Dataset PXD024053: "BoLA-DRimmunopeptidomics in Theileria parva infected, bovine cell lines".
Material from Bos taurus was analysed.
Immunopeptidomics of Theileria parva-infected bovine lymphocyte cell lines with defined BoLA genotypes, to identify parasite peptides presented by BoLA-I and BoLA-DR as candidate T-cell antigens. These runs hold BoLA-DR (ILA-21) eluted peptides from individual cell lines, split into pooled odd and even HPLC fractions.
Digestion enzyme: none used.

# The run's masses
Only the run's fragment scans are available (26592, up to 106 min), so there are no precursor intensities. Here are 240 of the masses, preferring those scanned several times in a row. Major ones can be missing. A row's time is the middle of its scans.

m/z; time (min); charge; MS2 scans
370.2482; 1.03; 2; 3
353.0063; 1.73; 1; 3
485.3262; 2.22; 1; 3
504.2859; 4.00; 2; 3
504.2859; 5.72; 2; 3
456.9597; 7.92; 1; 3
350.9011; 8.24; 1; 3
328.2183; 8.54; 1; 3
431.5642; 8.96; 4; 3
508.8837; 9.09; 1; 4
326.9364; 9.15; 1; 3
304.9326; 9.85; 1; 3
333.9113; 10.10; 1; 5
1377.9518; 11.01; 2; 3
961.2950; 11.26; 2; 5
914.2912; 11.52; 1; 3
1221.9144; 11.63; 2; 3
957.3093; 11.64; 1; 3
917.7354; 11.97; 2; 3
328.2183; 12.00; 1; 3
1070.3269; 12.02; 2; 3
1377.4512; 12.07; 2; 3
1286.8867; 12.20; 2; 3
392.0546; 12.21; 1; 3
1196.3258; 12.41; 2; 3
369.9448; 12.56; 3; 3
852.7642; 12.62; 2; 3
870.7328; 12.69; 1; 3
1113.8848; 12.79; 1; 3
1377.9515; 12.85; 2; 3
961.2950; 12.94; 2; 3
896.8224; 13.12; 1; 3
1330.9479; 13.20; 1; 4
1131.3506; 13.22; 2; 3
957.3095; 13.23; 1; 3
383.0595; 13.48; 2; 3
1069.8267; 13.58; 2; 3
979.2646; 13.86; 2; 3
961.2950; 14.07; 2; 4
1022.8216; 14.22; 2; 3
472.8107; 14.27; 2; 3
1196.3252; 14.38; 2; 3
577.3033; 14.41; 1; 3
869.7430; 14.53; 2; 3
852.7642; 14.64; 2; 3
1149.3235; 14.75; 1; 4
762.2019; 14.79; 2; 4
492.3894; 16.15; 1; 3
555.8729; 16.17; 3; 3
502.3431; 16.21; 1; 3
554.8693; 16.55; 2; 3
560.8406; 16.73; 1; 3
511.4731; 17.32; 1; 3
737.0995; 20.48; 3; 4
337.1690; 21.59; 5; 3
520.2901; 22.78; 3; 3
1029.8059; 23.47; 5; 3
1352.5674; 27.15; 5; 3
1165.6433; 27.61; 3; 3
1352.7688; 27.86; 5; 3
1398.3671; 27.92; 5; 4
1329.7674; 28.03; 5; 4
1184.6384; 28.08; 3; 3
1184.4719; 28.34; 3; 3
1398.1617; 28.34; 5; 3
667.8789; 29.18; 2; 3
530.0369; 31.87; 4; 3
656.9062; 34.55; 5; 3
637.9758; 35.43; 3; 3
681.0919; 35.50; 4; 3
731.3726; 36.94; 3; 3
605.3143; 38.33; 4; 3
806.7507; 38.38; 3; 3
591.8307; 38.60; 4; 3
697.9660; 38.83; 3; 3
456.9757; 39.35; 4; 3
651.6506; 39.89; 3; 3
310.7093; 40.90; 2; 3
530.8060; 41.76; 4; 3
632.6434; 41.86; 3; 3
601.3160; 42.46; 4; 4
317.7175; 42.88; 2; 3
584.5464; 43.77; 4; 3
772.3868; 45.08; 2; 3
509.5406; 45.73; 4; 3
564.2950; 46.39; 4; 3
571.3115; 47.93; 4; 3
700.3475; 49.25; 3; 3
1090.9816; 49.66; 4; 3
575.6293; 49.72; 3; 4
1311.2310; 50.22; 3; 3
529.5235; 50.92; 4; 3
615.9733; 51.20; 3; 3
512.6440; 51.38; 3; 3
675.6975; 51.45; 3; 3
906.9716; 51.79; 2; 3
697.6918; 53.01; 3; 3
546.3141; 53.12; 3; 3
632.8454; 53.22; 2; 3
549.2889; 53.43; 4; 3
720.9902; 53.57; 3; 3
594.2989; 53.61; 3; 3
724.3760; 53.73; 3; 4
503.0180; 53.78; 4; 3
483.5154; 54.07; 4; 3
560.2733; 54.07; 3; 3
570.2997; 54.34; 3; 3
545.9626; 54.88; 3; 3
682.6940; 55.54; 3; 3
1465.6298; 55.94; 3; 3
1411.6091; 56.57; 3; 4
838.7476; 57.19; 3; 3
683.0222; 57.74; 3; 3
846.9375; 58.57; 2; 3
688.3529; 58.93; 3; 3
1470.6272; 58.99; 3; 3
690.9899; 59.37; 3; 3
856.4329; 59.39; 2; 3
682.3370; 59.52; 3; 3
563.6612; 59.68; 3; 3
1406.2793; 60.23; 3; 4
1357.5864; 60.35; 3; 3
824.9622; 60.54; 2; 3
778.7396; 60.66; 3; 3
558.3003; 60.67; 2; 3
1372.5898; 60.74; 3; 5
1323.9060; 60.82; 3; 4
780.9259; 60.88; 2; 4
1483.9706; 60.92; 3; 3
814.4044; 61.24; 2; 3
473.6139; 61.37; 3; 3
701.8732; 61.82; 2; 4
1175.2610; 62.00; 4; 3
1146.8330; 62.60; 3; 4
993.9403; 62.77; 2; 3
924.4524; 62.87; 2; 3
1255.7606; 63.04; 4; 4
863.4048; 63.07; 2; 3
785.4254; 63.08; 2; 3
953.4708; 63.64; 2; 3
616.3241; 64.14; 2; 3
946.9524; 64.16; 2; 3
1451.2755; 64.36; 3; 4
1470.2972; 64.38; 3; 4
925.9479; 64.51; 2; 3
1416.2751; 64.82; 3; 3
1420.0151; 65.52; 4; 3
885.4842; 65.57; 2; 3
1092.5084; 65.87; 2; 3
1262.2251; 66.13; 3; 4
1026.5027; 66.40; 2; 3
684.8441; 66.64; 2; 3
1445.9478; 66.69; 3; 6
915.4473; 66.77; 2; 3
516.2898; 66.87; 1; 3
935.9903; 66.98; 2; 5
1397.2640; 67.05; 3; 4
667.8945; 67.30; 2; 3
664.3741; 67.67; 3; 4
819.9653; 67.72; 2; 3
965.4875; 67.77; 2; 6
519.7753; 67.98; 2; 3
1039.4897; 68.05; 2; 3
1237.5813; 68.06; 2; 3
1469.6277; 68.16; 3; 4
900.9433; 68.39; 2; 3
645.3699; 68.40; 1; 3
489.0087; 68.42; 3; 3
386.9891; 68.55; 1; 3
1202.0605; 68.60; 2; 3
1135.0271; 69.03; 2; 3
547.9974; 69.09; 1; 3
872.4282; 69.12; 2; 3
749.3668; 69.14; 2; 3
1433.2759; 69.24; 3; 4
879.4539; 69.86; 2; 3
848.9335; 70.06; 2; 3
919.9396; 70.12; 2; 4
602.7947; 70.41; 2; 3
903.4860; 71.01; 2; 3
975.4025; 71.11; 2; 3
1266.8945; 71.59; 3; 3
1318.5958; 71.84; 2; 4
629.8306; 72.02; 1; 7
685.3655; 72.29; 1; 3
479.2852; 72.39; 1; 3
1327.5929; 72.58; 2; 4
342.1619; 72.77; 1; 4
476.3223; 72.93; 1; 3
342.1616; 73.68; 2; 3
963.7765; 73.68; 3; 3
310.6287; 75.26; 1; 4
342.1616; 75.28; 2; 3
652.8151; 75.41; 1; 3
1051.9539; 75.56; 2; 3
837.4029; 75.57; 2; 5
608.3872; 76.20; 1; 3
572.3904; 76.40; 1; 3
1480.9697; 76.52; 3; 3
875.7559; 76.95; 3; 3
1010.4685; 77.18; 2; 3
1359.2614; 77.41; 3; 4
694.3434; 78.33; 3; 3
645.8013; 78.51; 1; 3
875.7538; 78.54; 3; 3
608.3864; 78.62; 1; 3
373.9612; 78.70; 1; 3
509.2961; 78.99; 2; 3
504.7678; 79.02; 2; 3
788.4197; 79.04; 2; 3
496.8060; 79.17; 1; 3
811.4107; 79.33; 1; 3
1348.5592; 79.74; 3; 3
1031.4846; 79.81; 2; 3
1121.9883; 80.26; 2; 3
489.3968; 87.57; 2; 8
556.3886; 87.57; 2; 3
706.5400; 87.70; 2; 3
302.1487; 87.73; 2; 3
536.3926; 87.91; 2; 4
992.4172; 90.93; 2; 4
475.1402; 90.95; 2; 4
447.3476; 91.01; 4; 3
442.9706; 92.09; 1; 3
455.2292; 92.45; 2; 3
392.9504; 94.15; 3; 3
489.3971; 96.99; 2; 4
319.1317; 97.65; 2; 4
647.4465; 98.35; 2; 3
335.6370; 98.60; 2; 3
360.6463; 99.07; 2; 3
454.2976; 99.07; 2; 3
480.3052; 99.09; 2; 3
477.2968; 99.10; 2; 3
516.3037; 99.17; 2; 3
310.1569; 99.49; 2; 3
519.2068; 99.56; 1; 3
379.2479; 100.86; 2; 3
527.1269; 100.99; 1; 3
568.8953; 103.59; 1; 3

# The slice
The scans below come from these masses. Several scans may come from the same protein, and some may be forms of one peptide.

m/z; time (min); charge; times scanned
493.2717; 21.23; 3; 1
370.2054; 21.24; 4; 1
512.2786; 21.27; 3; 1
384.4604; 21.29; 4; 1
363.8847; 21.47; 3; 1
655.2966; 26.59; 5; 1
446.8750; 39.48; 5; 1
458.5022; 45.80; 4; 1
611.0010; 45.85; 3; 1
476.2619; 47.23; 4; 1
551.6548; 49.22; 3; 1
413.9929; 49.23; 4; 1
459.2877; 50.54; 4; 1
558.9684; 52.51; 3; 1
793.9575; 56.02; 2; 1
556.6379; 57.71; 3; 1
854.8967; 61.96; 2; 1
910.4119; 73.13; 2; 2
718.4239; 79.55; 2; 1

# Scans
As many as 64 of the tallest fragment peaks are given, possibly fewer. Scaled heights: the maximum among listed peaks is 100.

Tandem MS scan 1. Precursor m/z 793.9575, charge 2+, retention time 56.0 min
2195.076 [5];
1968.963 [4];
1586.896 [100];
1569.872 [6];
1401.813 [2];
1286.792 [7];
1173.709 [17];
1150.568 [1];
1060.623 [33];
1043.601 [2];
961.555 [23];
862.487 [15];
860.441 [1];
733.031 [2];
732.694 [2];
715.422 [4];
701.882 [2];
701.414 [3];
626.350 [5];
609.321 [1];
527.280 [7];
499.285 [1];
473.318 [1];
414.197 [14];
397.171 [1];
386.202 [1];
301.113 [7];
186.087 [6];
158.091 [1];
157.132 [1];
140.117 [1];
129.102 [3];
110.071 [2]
Top candidate: NADLIVVFQNGRIK (secure)
From: ATP binding cassette subfamily B member 1 (ABCB1, A0A3Q1MAB2)
Matched peaks:
- y4, 473.318
- y6, 715.422
- y7, 862.487
- y8, 961.555
- y9, 1060.623
- y10, 1173.709
- y11, 1286.792
- y12, 1401.813
- y12^2, 701.414
- b2, 186.087
- b3, 301.113
- b4, 414.197
- b5, 527.280
- b6, 626.350
- y1-H2O, 129.102
- y9-NH3, 1043.601
- b4-NH3, 397.171
- b6-NH3, 609.321
- a2, 158.091
- a4, 386.202
- a5, 499.285
- parent, 1586.896

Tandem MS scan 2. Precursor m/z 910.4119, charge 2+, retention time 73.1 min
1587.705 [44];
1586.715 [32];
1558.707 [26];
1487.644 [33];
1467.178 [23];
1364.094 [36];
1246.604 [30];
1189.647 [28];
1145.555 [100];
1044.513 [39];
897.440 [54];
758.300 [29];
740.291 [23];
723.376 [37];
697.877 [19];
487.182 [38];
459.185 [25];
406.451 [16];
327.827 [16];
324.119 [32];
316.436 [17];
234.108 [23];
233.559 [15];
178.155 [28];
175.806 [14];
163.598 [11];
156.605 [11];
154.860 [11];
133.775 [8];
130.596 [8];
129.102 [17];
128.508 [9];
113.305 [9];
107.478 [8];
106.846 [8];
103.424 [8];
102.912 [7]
Top candidate: (-17.03)-QDPYSTTFSSFSRVTN (secure)
From: TBC1 domain family member 17 (TBC1D17, F1N196)
Matched peaks:
- y2, 234.108
- y6, 723.376
- y8, 897.440
- y9, 1044.513
- y10, 1145.555
- y11, 1246.604
- b3, 324.119
- b4, 487.182
- b13, 1487.644
- b14, 1586.715
- b7-H2O, 758.300
- a4, 459.185
- a14, 1558.707
- b14 iso1, 1587.705

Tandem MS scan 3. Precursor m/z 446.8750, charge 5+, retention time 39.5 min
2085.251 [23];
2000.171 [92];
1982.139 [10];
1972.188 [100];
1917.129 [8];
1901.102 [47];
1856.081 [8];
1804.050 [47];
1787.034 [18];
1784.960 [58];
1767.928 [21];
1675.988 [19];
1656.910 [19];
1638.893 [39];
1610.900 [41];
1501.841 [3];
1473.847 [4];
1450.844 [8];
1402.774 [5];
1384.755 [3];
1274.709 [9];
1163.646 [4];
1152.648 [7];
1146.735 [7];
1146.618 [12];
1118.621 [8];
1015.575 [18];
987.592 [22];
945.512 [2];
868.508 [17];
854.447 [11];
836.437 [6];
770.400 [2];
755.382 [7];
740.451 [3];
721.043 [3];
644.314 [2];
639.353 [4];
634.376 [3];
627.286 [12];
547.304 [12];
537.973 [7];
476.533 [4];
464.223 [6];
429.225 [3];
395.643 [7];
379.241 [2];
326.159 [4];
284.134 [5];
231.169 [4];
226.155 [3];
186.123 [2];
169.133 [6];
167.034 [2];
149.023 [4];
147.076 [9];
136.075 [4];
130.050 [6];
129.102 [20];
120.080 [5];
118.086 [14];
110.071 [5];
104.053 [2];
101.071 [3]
Top candidate: RSGYYKVLGKGKLPKQPVIV (secure)
From: Large ribosomal subunit protein uL15 (RPL27A, Q56K03)
Matched peaks:
- y1, 118.086
- y2, 231.169
- b4, 464.223
- b5, 627.286
- b6, 755.382
- b7, 854.447
- b10, 1152.648
- b13, 1450.844
- b15, 1675.988
- b16, 1804.050
- b17, 1901.102
- b17^3, 634.376
- b18, 2000.171
- b3-NH3, 284.134
- b7-H2O, 836.437
- b16-NH3, 1787.034
- a18, 1972.188
- Imm-Q, 101.071
- Imm-Y, 136.075

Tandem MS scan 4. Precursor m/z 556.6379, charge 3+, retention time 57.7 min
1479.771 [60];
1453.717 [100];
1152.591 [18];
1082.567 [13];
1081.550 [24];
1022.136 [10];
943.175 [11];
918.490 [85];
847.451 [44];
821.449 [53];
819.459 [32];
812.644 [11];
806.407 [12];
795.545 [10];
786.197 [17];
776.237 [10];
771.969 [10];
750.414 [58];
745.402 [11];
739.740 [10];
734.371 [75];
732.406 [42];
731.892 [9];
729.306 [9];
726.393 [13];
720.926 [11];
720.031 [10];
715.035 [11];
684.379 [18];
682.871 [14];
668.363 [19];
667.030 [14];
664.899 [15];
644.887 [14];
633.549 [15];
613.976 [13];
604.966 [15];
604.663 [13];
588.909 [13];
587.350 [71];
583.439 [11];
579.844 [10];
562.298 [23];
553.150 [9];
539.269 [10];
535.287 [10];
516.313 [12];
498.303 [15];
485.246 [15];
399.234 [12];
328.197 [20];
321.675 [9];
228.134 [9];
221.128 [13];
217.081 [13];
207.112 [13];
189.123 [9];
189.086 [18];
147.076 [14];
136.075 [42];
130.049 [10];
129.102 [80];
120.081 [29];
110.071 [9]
Top candidate: FTDKELLAYAKAGAVA (probable)
From: ATP binding cassette subfamily B member 1 (ABCB1, A0A3Q1MAB2)
Matched peaks:
- y2, 189.123
- y6, 516.313
- y7, 587.350
- y8, 750.414
- y9, 821.449
- b6, 734.371
- b7, 847.451
- b8, 918.490
- b9, 1081.550
- b10, 1152.591
- b14, 1479.771
- a2, 221.128
- a7, 819.459
- TD-CO internal, 189.086
- TD internal, 217.081
- GAV internal, 228.134
- AKAG internal, 328.197
- Imm-F, 120.081
- Imm-Y, 136.075

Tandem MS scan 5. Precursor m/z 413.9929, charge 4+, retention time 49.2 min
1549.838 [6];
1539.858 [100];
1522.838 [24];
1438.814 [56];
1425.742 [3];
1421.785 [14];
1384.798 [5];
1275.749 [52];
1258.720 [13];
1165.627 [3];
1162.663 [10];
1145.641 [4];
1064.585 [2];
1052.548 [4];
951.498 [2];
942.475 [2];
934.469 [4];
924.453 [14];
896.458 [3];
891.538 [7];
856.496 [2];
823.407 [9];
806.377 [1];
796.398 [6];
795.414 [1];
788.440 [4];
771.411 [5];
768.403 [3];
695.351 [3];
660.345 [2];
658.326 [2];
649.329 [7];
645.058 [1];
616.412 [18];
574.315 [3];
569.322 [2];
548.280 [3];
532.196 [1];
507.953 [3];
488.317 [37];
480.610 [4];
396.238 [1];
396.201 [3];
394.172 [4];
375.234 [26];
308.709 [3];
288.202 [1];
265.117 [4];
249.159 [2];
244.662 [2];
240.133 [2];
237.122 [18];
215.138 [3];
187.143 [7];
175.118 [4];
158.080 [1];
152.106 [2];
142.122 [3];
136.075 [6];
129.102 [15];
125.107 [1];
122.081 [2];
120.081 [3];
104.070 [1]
Top candidate: LTYIRDFQKISLR (secure)
From: DNA damage-regulated autophagy modulator protein 2 (DRAM2, Q3ZC48)
Matched peaks:
- y1, 175.118
- y2, 288.202
- y3, 375.234
- y4, 488.317
- y4^2, 244.662
- y5, 616.412
- y5^2, 308.709
- y7, 891.538
- y9, 1162.663
- y10, 1275.749
- y11, 1438.814
- y12, 1539.858
- b2, 215.138
- b9, 1165.627
- y9-NH3, 1145.641
- y10-NH3, 1258.720
- y11-NH3, 1421.785
- y12-NH3, 1522.838
- b9-H2O^2, 574.315
- a2, 187.143
- TY-CO internal, 237.122
- TY internal, 265.117
- YIRD internal, 548.280
- Imm-F, 120.081
- Imm-Y, 136.075

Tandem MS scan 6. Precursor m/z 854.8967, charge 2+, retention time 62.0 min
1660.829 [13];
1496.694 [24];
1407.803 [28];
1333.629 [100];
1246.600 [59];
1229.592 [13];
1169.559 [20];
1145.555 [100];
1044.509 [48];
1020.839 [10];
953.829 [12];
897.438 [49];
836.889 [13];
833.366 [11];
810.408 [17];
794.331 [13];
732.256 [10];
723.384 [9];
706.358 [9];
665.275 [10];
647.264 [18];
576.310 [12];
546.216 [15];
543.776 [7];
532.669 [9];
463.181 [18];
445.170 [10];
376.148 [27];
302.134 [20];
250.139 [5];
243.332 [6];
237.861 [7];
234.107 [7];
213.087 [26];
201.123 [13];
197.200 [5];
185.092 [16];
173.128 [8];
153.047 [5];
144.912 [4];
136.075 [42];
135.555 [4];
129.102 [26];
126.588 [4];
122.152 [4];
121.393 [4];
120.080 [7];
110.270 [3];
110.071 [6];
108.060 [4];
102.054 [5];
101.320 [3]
Relative to scan 2, the neutral mass is about 111.03 Da lighter. Recurring here: that scan's y2, y8, y9, y10 and y11. Shifted by that mass: that scan's b3 to 213.087 (b2 here), b4 to 376.148 (b3 here).
Top candidate: DPYSTTFSSFSRVTN (secure)
From: TBC1 domain family member 17 (TBC1D17, F1N196)
Matched peaks:
- y2, 234.107
- y5, 576.310
- y7, 810.408
- y8, 897.438
- y9, 1044.509
- y10, 1145.555
- y11, 1246.600
- y12, 1333.629
- y13, 1496.694
- b2, 213.087
- b3, 376.148
- b4, 463.181
- b6, 665.275
- b4-H2O, 445.170
- b5-H2O, 546.216
- b6-H2O, 647.264
- b7-H2O, 794.331
- a2, 185.092
- VT-CO internal, 173.128
- VT internal, 201.123
- Imm-F, 120.080
- Imm-Y, 136.075

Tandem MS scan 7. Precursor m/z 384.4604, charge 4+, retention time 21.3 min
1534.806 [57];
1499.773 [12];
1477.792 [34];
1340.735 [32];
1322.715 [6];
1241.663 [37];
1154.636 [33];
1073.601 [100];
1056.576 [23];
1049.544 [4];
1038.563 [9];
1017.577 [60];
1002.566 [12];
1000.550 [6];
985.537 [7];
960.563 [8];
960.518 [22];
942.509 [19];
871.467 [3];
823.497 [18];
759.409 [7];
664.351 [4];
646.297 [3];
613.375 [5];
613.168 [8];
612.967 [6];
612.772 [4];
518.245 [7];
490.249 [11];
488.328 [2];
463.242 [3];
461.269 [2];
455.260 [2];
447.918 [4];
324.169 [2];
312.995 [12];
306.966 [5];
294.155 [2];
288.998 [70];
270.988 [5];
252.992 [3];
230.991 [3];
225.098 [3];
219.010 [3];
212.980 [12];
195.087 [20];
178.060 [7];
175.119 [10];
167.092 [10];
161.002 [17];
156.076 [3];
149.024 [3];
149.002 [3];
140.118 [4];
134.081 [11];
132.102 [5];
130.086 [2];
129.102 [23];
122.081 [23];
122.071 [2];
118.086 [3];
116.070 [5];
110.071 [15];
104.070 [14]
Top candidate: GHVSHGHGRIGKHR (secure)
From: Large ribosomal subunit protein uL15 (RPL27A, Q56K03)
Matched peaks:
- y1, 175.119
- y7, 823.497
- y8, 960.563
- y9, 1017.577
- y10, 1154.636
- y11, 1241.663
- y12, 1340.735
- y13, 1477.792
- b2, 195.087
- b3, 294.155
- b5, 518.245
- y9-NH3, 1000.550
- y12-H2O, 1322.715
- a2, 167.092
- a5, 490.249
- parent, 1534.806
- Imm-H, 110.071

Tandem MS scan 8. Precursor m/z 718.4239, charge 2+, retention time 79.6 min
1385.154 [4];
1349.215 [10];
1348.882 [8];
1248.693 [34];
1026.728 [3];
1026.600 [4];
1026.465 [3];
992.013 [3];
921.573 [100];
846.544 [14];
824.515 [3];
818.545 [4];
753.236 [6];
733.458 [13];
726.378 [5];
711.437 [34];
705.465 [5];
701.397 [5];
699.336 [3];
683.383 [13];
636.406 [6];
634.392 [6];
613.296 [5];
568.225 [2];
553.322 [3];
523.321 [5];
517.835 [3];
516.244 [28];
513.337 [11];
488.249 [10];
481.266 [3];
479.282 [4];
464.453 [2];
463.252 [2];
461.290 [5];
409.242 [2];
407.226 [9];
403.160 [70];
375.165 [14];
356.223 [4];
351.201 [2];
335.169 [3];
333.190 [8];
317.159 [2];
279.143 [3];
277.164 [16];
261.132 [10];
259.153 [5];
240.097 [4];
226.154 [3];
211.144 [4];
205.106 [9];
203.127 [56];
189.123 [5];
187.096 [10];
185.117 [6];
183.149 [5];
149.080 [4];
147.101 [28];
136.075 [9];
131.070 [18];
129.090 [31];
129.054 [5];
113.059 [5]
Top candidate: not identified

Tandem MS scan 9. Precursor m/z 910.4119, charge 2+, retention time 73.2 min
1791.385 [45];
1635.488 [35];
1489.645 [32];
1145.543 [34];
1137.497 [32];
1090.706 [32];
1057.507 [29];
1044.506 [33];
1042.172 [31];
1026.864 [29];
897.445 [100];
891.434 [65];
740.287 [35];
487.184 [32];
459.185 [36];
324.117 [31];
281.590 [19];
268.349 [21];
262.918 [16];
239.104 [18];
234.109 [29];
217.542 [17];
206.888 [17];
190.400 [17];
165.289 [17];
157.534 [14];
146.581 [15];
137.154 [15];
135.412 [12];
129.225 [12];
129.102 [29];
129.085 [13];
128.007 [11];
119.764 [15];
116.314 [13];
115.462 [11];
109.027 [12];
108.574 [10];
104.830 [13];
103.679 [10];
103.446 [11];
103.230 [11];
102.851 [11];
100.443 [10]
Same precursor as scan 2 and at about the same time. The peaks in common include that scan's b3, b4, y2, y8, y9 and y10.
Top candidate: (-17.03)-QDPYSTTFSSFSRVTN (probable)
From: TBC1 domain family member 17 (TBC1D17, F1N196)
Matched peaks:
- y2, 234.109
- y8, 897.445
- y9, 1044.506
- y10, 1145.543
- b3, 324.117
- b4, 487.184
- a4, 459.185

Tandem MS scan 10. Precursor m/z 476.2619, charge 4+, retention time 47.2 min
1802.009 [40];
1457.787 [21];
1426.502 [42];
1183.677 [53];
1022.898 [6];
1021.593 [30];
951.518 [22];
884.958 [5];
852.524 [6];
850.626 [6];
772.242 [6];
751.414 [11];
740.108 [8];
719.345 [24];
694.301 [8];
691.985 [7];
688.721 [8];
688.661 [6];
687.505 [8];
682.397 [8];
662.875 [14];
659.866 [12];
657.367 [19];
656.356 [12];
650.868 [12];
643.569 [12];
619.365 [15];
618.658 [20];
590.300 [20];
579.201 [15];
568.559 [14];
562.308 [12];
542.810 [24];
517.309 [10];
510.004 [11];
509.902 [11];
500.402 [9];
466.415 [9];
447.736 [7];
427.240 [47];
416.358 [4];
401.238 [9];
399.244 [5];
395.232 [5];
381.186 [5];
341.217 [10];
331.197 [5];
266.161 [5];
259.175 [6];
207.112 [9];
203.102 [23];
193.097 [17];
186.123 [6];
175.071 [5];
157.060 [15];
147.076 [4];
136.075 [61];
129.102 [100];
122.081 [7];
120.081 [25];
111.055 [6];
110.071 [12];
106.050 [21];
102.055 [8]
Top candidate: ARGAAYEVFKIIDHKPS (probable)
From: ATP binding cassette subfamily B member 1 (ABCB1, A0A3Q1MAB2)
Matched peaks:
- y1, 106.050
- y2, 203.102
- y3, 331.197
- y9^2, 542.810
- y10, 1183.677
- y10^3, 395.232
- b5, 427.240
- b6, 590.300
- b7, 719.345
- y12-H2O, 1457.787
- a5, 399.244
- a6, 562.308
- parent^2, 951.518
- DHK internal, 381.186
- Imm-E, 102.055
- Imm-H, 110.071
- Imm-F, 120.081
- Imm-Y, 136.075

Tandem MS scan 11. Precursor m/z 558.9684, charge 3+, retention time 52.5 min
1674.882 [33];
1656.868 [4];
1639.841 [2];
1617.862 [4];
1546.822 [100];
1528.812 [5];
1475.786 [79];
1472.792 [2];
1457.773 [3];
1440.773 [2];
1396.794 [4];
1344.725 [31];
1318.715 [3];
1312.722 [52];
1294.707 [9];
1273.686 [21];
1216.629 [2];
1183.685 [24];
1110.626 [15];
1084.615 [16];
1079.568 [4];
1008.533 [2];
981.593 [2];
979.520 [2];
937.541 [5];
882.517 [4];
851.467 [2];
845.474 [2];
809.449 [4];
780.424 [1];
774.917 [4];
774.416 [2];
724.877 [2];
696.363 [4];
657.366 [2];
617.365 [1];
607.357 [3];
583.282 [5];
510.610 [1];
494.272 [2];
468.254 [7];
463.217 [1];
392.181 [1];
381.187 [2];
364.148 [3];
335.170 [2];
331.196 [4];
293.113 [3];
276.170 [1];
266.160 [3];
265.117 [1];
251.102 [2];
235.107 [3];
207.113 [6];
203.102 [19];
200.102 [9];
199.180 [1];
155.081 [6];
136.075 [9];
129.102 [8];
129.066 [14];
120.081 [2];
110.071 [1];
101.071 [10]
Compared with scan 10, this peptide measures about 227.14 Da lighter. The peaks in common include that scan's y2, y3 and y10. Shifted by that mass: scan 10's b5 to 200.102 (b3 here).
Top candidate: GAAYEVFKIIDHKPS (secure)
From: ATP binding cassette subfamily B member 1 (ABCB1, A0A3Q1MAB2)
Matched peaks:
- y2, 203.102
- y3, 331.196
- y4, 468.254
- y5, 583.282
- y6, 696.363
- y7, 809.449
- y8, 937.541
- y9, 1084.615
- y10, 1183.685
- y11, 1312.722
- y12, 1475.786
- y13, 1546.822
- y14, 1617.862
- b2, 129.066
- b3, 200.102
- b9, 979.520
- b13, 1472.792
- y11-H2O, 1294.707
- y12-H2O, 1457.773
- y13-H2O, 1528.812
- a2, 101.071
- parent, 1674.882
- AY-CO internal, 207.113
- AY internal, 235.107
- YE-CO internal, 265.117
- HK internal, 266.160
- FK internal, 276.170
- YE internal, 293.113
- AYE internal, 364.148
- DHK internal, 381.187
- YEV internal, 392.181
- AYEV internal, 463.217
- IDHK internal, 494.272
- Imm-H, 110.071
- Imm-F, 120.081
- Imm-Y, 136.075

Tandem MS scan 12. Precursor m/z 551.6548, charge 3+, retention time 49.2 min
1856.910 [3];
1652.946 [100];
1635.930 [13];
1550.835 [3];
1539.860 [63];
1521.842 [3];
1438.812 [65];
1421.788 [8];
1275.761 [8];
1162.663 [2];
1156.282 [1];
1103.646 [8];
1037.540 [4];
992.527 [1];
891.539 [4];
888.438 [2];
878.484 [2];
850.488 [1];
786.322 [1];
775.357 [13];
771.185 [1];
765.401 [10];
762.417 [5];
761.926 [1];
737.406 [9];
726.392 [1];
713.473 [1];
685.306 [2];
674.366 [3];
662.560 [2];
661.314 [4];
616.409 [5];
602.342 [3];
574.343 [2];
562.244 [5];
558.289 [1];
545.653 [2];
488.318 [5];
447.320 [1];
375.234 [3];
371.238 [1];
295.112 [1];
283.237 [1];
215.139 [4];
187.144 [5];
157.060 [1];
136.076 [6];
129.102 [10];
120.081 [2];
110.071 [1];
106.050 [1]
The same neutral mass as scan 5, in a different charge state and at about the same time. Shared peaks include scan 5's y3, y4, y5, y7, y9, y10, y11 and y12.
Top candidate: LTYIRDFQKISLR (secure)
From: DNA damage-regulated autophagy modulator protein 2 (DRAM2, Q3ZC48)
Matched peaks:
- y3, 375.234
- y4, 488.318
- y5, 616.409
- y7, 891.539
- y9, 1162.663
- y10, 1275.761
- y11, 1438.812
- y12, 1539.860
- b2, 215.139
- b6, 762.417
- b8, 1037.540
- y11-NH3, 1421.788
- y12-H2O, 1521.842
- y12-NH3^2, 761.926
- b11-H2O^2, 674.366
- a2, 187.144
- parent-H2O^3, 545.653
- parent, 1652.946
- Imm-F, 120.081
- Imm-Y, 136.076

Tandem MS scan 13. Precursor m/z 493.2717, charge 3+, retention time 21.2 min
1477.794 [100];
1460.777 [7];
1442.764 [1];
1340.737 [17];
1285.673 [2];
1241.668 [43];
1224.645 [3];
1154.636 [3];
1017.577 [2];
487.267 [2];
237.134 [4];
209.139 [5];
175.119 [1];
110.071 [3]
Against scan 7, this peptide measures about 57.02 Da lighter. Recurring here: that scan's y1, y9, y10, y11 and y12. Moved by the same mass: that scan's b3 to 237.134 (b2 here).
Top candidate: HVSHGHGRIGKHR (probable)
From: Large ribosomal subunit protein uL15 (RPL27A, Q56K03)
Matched peaks:
- y1, 175.119
- y9, 1017.577
- y10, 1154.636
- y11, 1241.668
- y12, 1340.737
- b2, 237.134
- y11-NH3, 1224.645
- b12-H2O, 1285.673
- a2, 209.139
- parent-H2O^3, 487.267
- parent, 1477.794
- Imm-H, 110.071

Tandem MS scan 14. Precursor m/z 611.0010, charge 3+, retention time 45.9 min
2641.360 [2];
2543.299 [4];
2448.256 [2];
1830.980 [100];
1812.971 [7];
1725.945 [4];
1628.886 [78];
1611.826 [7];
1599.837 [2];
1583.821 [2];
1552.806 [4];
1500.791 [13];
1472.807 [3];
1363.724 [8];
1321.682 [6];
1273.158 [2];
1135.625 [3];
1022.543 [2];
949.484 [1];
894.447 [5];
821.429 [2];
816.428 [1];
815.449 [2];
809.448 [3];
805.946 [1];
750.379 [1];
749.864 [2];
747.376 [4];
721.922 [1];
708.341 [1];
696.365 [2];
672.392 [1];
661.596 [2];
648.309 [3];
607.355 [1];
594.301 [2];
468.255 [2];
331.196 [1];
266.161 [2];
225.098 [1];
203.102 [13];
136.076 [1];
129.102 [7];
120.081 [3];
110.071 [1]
Against scan 10, the neutral mass is about 71.04 Da lighter. The peaks in common include that scan's y2 and y3. Shifted by that mass: that scan's b7 to 648.309 (b6 here).
Top candidate: RGAAYEVFKIIDHKPS (secure)
From: ATP binding cassette subfamily B member 1 (ABCB1, A0A3Q1MAB2)
Matched peaks:
- y2, 203.102
- y3, 331.196
- y4, 468.255
- y6, 696.365
- y7, 809.448
- b6, 648.309
- b7, 747.376
- b8, 894.447
- b9, 1022.543
- b10, 1135.625
- b12, 1363.724
- b13, 1500.791
- b14, 1628.886
- b15, 1725.945
- y14-H2O, 1599.837
- b14-H2O^2, 805.946
- a13, 1472.807
- parent, 1830.980
- HK internal, 266.161
- Imm-H, 110.071
- Imm-F, 120.081
- Imm-Y, 136.076

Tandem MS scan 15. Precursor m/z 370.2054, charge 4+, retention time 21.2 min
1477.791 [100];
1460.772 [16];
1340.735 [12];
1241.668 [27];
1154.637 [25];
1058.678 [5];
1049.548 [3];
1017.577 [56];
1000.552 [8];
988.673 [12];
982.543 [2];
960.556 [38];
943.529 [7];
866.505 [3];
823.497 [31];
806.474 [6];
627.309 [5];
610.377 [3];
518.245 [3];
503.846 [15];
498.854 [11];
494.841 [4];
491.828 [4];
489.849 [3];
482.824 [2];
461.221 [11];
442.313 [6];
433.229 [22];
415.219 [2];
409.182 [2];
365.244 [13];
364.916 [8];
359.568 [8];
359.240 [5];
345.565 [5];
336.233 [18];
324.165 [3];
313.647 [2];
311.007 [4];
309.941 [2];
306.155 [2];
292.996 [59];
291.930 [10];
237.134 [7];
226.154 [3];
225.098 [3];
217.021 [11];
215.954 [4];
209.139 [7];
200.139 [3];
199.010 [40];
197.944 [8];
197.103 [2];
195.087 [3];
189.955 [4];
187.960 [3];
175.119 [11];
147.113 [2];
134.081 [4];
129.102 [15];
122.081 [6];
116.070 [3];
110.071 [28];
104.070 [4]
Same neutral mass as scan 13, at another charge and at about the same time. Shared peaks include that scan's b2, y1, y9, y10, y11 and y12.
Top candidate: HVSHGHGRIGKHR (secure)
From: Large ribosomal subunit protein uL15 (RPL27A, Q56K03)
Matched peaks:
- y1, 175.119
- y5, 610.377
- y7, 823.497
- y8, 960.556
- y9, 1017.577
- y10, 1154.637
- y11, 1241.668
- y12, 1340.735
- b2, 237.134
- b3, 324.165
- b4, 461.221
- b5, 518.245
- y7-NH3, 806.474
- y8-NH3, 943.529
- y9-NH3, 1000.552
- b3-H2O, 306.155
- a2, 209.139
- a4, 433.229
- parent, 1477.791
- Imm-H, 110.071

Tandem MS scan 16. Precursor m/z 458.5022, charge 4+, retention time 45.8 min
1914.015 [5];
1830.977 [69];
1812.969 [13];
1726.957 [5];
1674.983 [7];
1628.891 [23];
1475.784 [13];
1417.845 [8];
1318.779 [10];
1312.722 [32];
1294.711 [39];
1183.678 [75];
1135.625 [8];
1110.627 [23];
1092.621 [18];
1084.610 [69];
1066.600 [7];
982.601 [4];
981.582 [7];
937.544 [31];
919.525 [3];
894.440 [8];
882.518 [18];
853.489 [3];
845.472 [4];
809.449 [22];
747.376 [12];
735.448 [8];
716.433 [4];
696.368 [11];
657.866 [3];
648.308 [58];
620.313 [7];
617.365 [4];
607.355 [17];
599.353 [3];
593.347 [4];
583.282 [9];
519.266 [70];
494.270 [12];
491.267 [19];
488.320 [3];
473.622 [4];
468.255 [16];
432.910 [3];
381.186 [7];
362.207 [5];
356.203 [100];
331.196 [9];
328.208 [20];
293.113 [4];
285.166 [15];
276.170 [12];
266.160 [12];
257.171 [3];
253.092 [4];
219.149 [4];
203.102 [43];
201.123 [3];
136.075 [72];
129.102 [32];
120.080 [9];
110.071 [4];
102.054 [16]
The same neutral mass as scan 14, at another charge and at about the same time. Recurring here: scan 14's b8, b10, b14, y2, y3, y4, y6 and y7.
Top candidate: RGAAYEVFKIIDHKPS (secure)
From: ATP binding cassette subfamily B member 1 (ABCB1, A0A3Q1MAB2)
Matched peaks:
- y2, 203.102
- y3, 331.196
- y4, 468.255
- y5, 583.282
- y6, 696.368
- y7, 809.449
- y8, 937.544
- y9, 1084.610
- y9^3, 362.207
- y10, 1183.678
- y11, 1312.722
- y12, 1475.784
- b3, 285.166
- b4, 356.203
- b5, 519.266
- b6, 648.308
- b7, 747.376
- b8, 894.440
- b10, 1135.625
- b14, 1628.891
- y8-H2O, 919.525
- y9-H2O, 1066.600
- y11-H2O, 1294.711
- a3, 257.171
- a4, 328.208
- a5, 491.267
- a6, 620.313
- parent, 1830.977
- DH internal, 253.092
- HK internal, 266.160
- FK internal, 276.170
- YE internal, 293.113
- DHK internal, 381.186
- VFKI internal, 488.320
- IDHK internal, 494.270
- Imm-E, 102.054
- Imm-H, 110.071
- Imm-F, 120.080
- Imm-Y, 136.075

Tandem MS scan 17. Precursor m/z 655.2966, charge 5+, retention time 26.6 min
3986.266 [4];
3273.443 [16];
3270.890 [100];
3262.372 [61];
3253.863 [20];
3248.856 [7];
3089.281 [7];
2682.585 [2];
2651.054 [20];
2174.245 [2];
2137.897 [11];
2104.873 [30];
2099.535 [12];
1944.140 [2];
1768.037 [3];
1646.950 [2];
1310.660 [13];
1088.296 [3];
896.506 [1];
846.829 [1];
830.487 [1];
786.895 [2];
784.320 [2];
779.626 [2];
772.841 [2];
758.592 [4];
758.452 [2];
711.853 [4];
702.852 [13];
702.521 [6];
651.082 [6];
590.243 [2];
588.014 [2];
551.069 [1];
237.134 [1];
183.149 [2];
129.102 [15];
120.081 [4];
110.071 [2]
Top candidate: unidentified

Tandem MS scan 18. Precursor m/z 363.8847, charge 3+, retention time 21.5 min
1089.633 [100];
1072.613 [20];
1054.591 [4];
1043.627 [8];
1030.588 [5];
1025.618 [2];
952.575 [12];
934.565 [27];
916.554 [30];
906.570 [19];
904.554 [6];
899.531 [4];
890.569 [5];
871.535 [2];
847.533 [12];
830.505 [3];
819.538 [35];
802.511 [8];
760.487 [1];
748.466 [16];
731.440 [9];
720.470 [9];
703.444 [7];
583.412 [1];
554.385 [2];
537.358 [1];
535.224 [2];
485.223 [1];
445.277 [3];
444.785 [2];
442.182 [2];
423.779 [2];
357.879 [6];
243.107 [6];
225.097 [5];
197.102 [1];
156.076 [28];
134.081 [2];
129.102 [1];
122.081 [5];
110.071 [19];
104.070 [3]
Top candidate: RKLRGHVSH (probable)
From: Large ribosomal subunit protein uL15 (RPL27A, Q56K03)
Matched peaks:
- y1, 156.076
- y2, 243.107
- b4, 554.385
- b6, 748.466
- b7, 847.533
- b8, 934.565
- y2-H2O, 225.097
- b4-NH3, 537.358
- b6-NH3, 731.440
- b7-NH3, 830.505
- b8-H2O, 916.554
- a6, 720.470
- a7, 819.538
- a8, 906.570
- parent-H2O^3, 357.879
- parent, 1089.633
- Imm-H, 110.071

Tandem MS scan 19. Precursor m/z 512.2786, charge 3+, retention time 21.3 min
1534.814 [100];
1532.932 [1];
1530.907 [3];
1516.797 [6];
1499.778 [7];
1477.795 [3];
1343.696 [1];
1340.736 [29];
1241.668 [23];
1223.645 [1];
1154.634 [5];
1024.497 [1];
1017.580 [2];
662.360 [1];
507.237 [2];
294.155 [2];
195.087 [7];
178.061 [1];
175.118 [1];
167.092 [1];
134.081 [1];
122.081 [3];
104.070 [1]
Same neutral mass as scan 7, at another charge and at about the same time. Recurring here: that scan's b2, b3, y1, y9, y10, y11, y12 and y13.
Top candidate: GHVSHGHGRIGKHR (secure)
From: Large ribosomal subunit protein uL15 (RPL27A, Q56K03)
Matched peaks:
- y1, 175.118
- y9, 1017.580
- y10, 1154.634
- y11, 1241.668
- y12, 1340.736
- y13, 1477.795
- b2, 195.087
- b3, 294.155
- b12, 1223.645
- y12-NH3^2, 662.360
- a2, 167.092
- parent, 1534.814

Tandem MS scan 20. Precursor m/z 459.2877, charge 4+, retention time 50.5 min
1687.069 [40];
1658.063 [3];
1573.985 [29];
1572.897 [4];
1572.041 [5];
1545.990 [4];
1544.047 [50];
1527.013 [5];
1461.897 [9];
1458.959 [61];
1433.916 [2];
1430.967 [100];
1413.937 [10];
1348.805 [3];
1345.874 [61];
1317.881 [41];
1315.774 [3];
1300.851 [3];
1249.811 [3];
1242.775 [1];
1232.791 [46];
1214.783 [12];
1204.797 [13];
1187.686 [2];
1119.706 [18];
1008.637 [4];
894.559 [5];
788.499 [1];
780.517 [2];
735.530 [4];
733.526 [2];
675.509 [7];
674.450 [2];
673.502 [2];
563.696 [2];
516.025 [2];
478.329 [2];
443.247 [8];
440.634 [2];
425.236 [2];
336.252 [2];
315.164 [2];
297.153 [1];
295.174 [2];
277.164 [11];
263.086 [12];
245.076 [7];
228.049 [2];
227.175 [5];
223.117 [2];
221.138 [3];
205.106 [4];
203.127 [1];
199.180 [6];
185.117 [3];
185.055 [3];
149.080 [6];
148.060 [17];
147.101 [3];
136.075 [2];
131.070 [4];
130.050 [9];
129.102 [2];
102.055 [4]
Top candidate: IARALVRNPKILLLDE (secure)
From: ATP binding cassette subfamily B member 1 (ABCB1, A0A3Q1MAB2)
Matched peaks:
- y1, 148.060
- y2, 263.086
- b7, 780.517
- b8, 894.559
- b10, 1119.706
- b11, 1232.791
- b12, 1345.874
- b13, 1458.959
- b14, 1572.041
- b15, 1687.069
- y1-H2O, 130.050
- y2-H2O, 245.076
- b11-H2O, 1214.783
- a11, 1204.797
- a12, 1317.881
- a13, 1430.967
- a14, 1544.047
- IL-CO internal, 199.180
- IL internal, 227.175
- Imm-E, 102.055

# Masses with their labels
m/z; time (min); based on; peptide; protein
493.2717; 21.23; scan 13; HVSHGHGRIGKHR; RPL27A
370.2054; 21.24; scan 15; HVSHGHGRIGKHR; RPL27A
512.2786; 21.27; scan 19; GHVSHGHGRIGKHR; RPL27A
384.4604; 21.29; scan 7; GHVSHGHGRIGKHR; RPL27A
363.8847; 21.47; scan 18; RKLRGHVSH; RPL27A
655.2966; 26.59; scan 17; not assigned; -
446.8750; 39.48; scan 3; RSGYYKVLGKGKLPKQPVIV; RPL27A
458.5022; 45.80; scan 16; RGAAYEVFKIIDHKPS; ABCB1
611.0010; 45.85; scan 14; RGAAYEVFKIIDHKPS; ABCB1
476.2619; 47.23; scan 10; ARGAAYEVFKIIDHKPS; ABCB1
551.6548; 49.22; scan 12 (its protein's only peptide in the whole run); LTYIRDFQKISLR; DRAM2 (rests on one peptide)
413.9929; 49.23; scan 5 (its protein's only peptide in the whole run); LTYIRDFQKISLR; DRAM2 (rests on one peptide)
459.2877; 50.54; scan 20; IARALVRNPKILLLDE; ABCB1
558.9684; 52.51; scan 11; GAAYEVFKIIDHKPS; ABCB1
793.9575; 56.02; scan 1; NADLIVVFQNGRIK; ABCB1
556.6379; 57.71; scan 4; FTDKELLAYAKAGAVA; ABCB1
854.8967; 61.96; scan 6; DPYSTTFSSFSRVTN; TBC1D17
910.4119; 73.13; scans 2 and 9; (-17.03)-QDPYSTTFSSFSRVTN; TBC1D17
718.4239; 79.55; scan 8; not assigned; -

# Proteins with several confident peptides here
- Scans 1, 4, 10, 11, 14, 16 and 20: 6 peptides of ATP binding cassette subfamily B member 1 (ABCB1, A0A3Q1MAB2). These scans cover residues 239-254, 358-374, 541-556 and 1234-1247 of its 1275 residues.
- Scans 2, 6 and 9: 2 peptides of TBC1 domain family member 17 (TBC1D17, F1N196). These scans cover residues 217-232 of its 652 residues.
- Scans 3, 7, 13, 15, 18 and 19: 4 peptides of Large ribosomal subunit protein uL15 (RPL27A, Q56K03). These scans cover residues 9-26 and 105-124 of its 148 residues.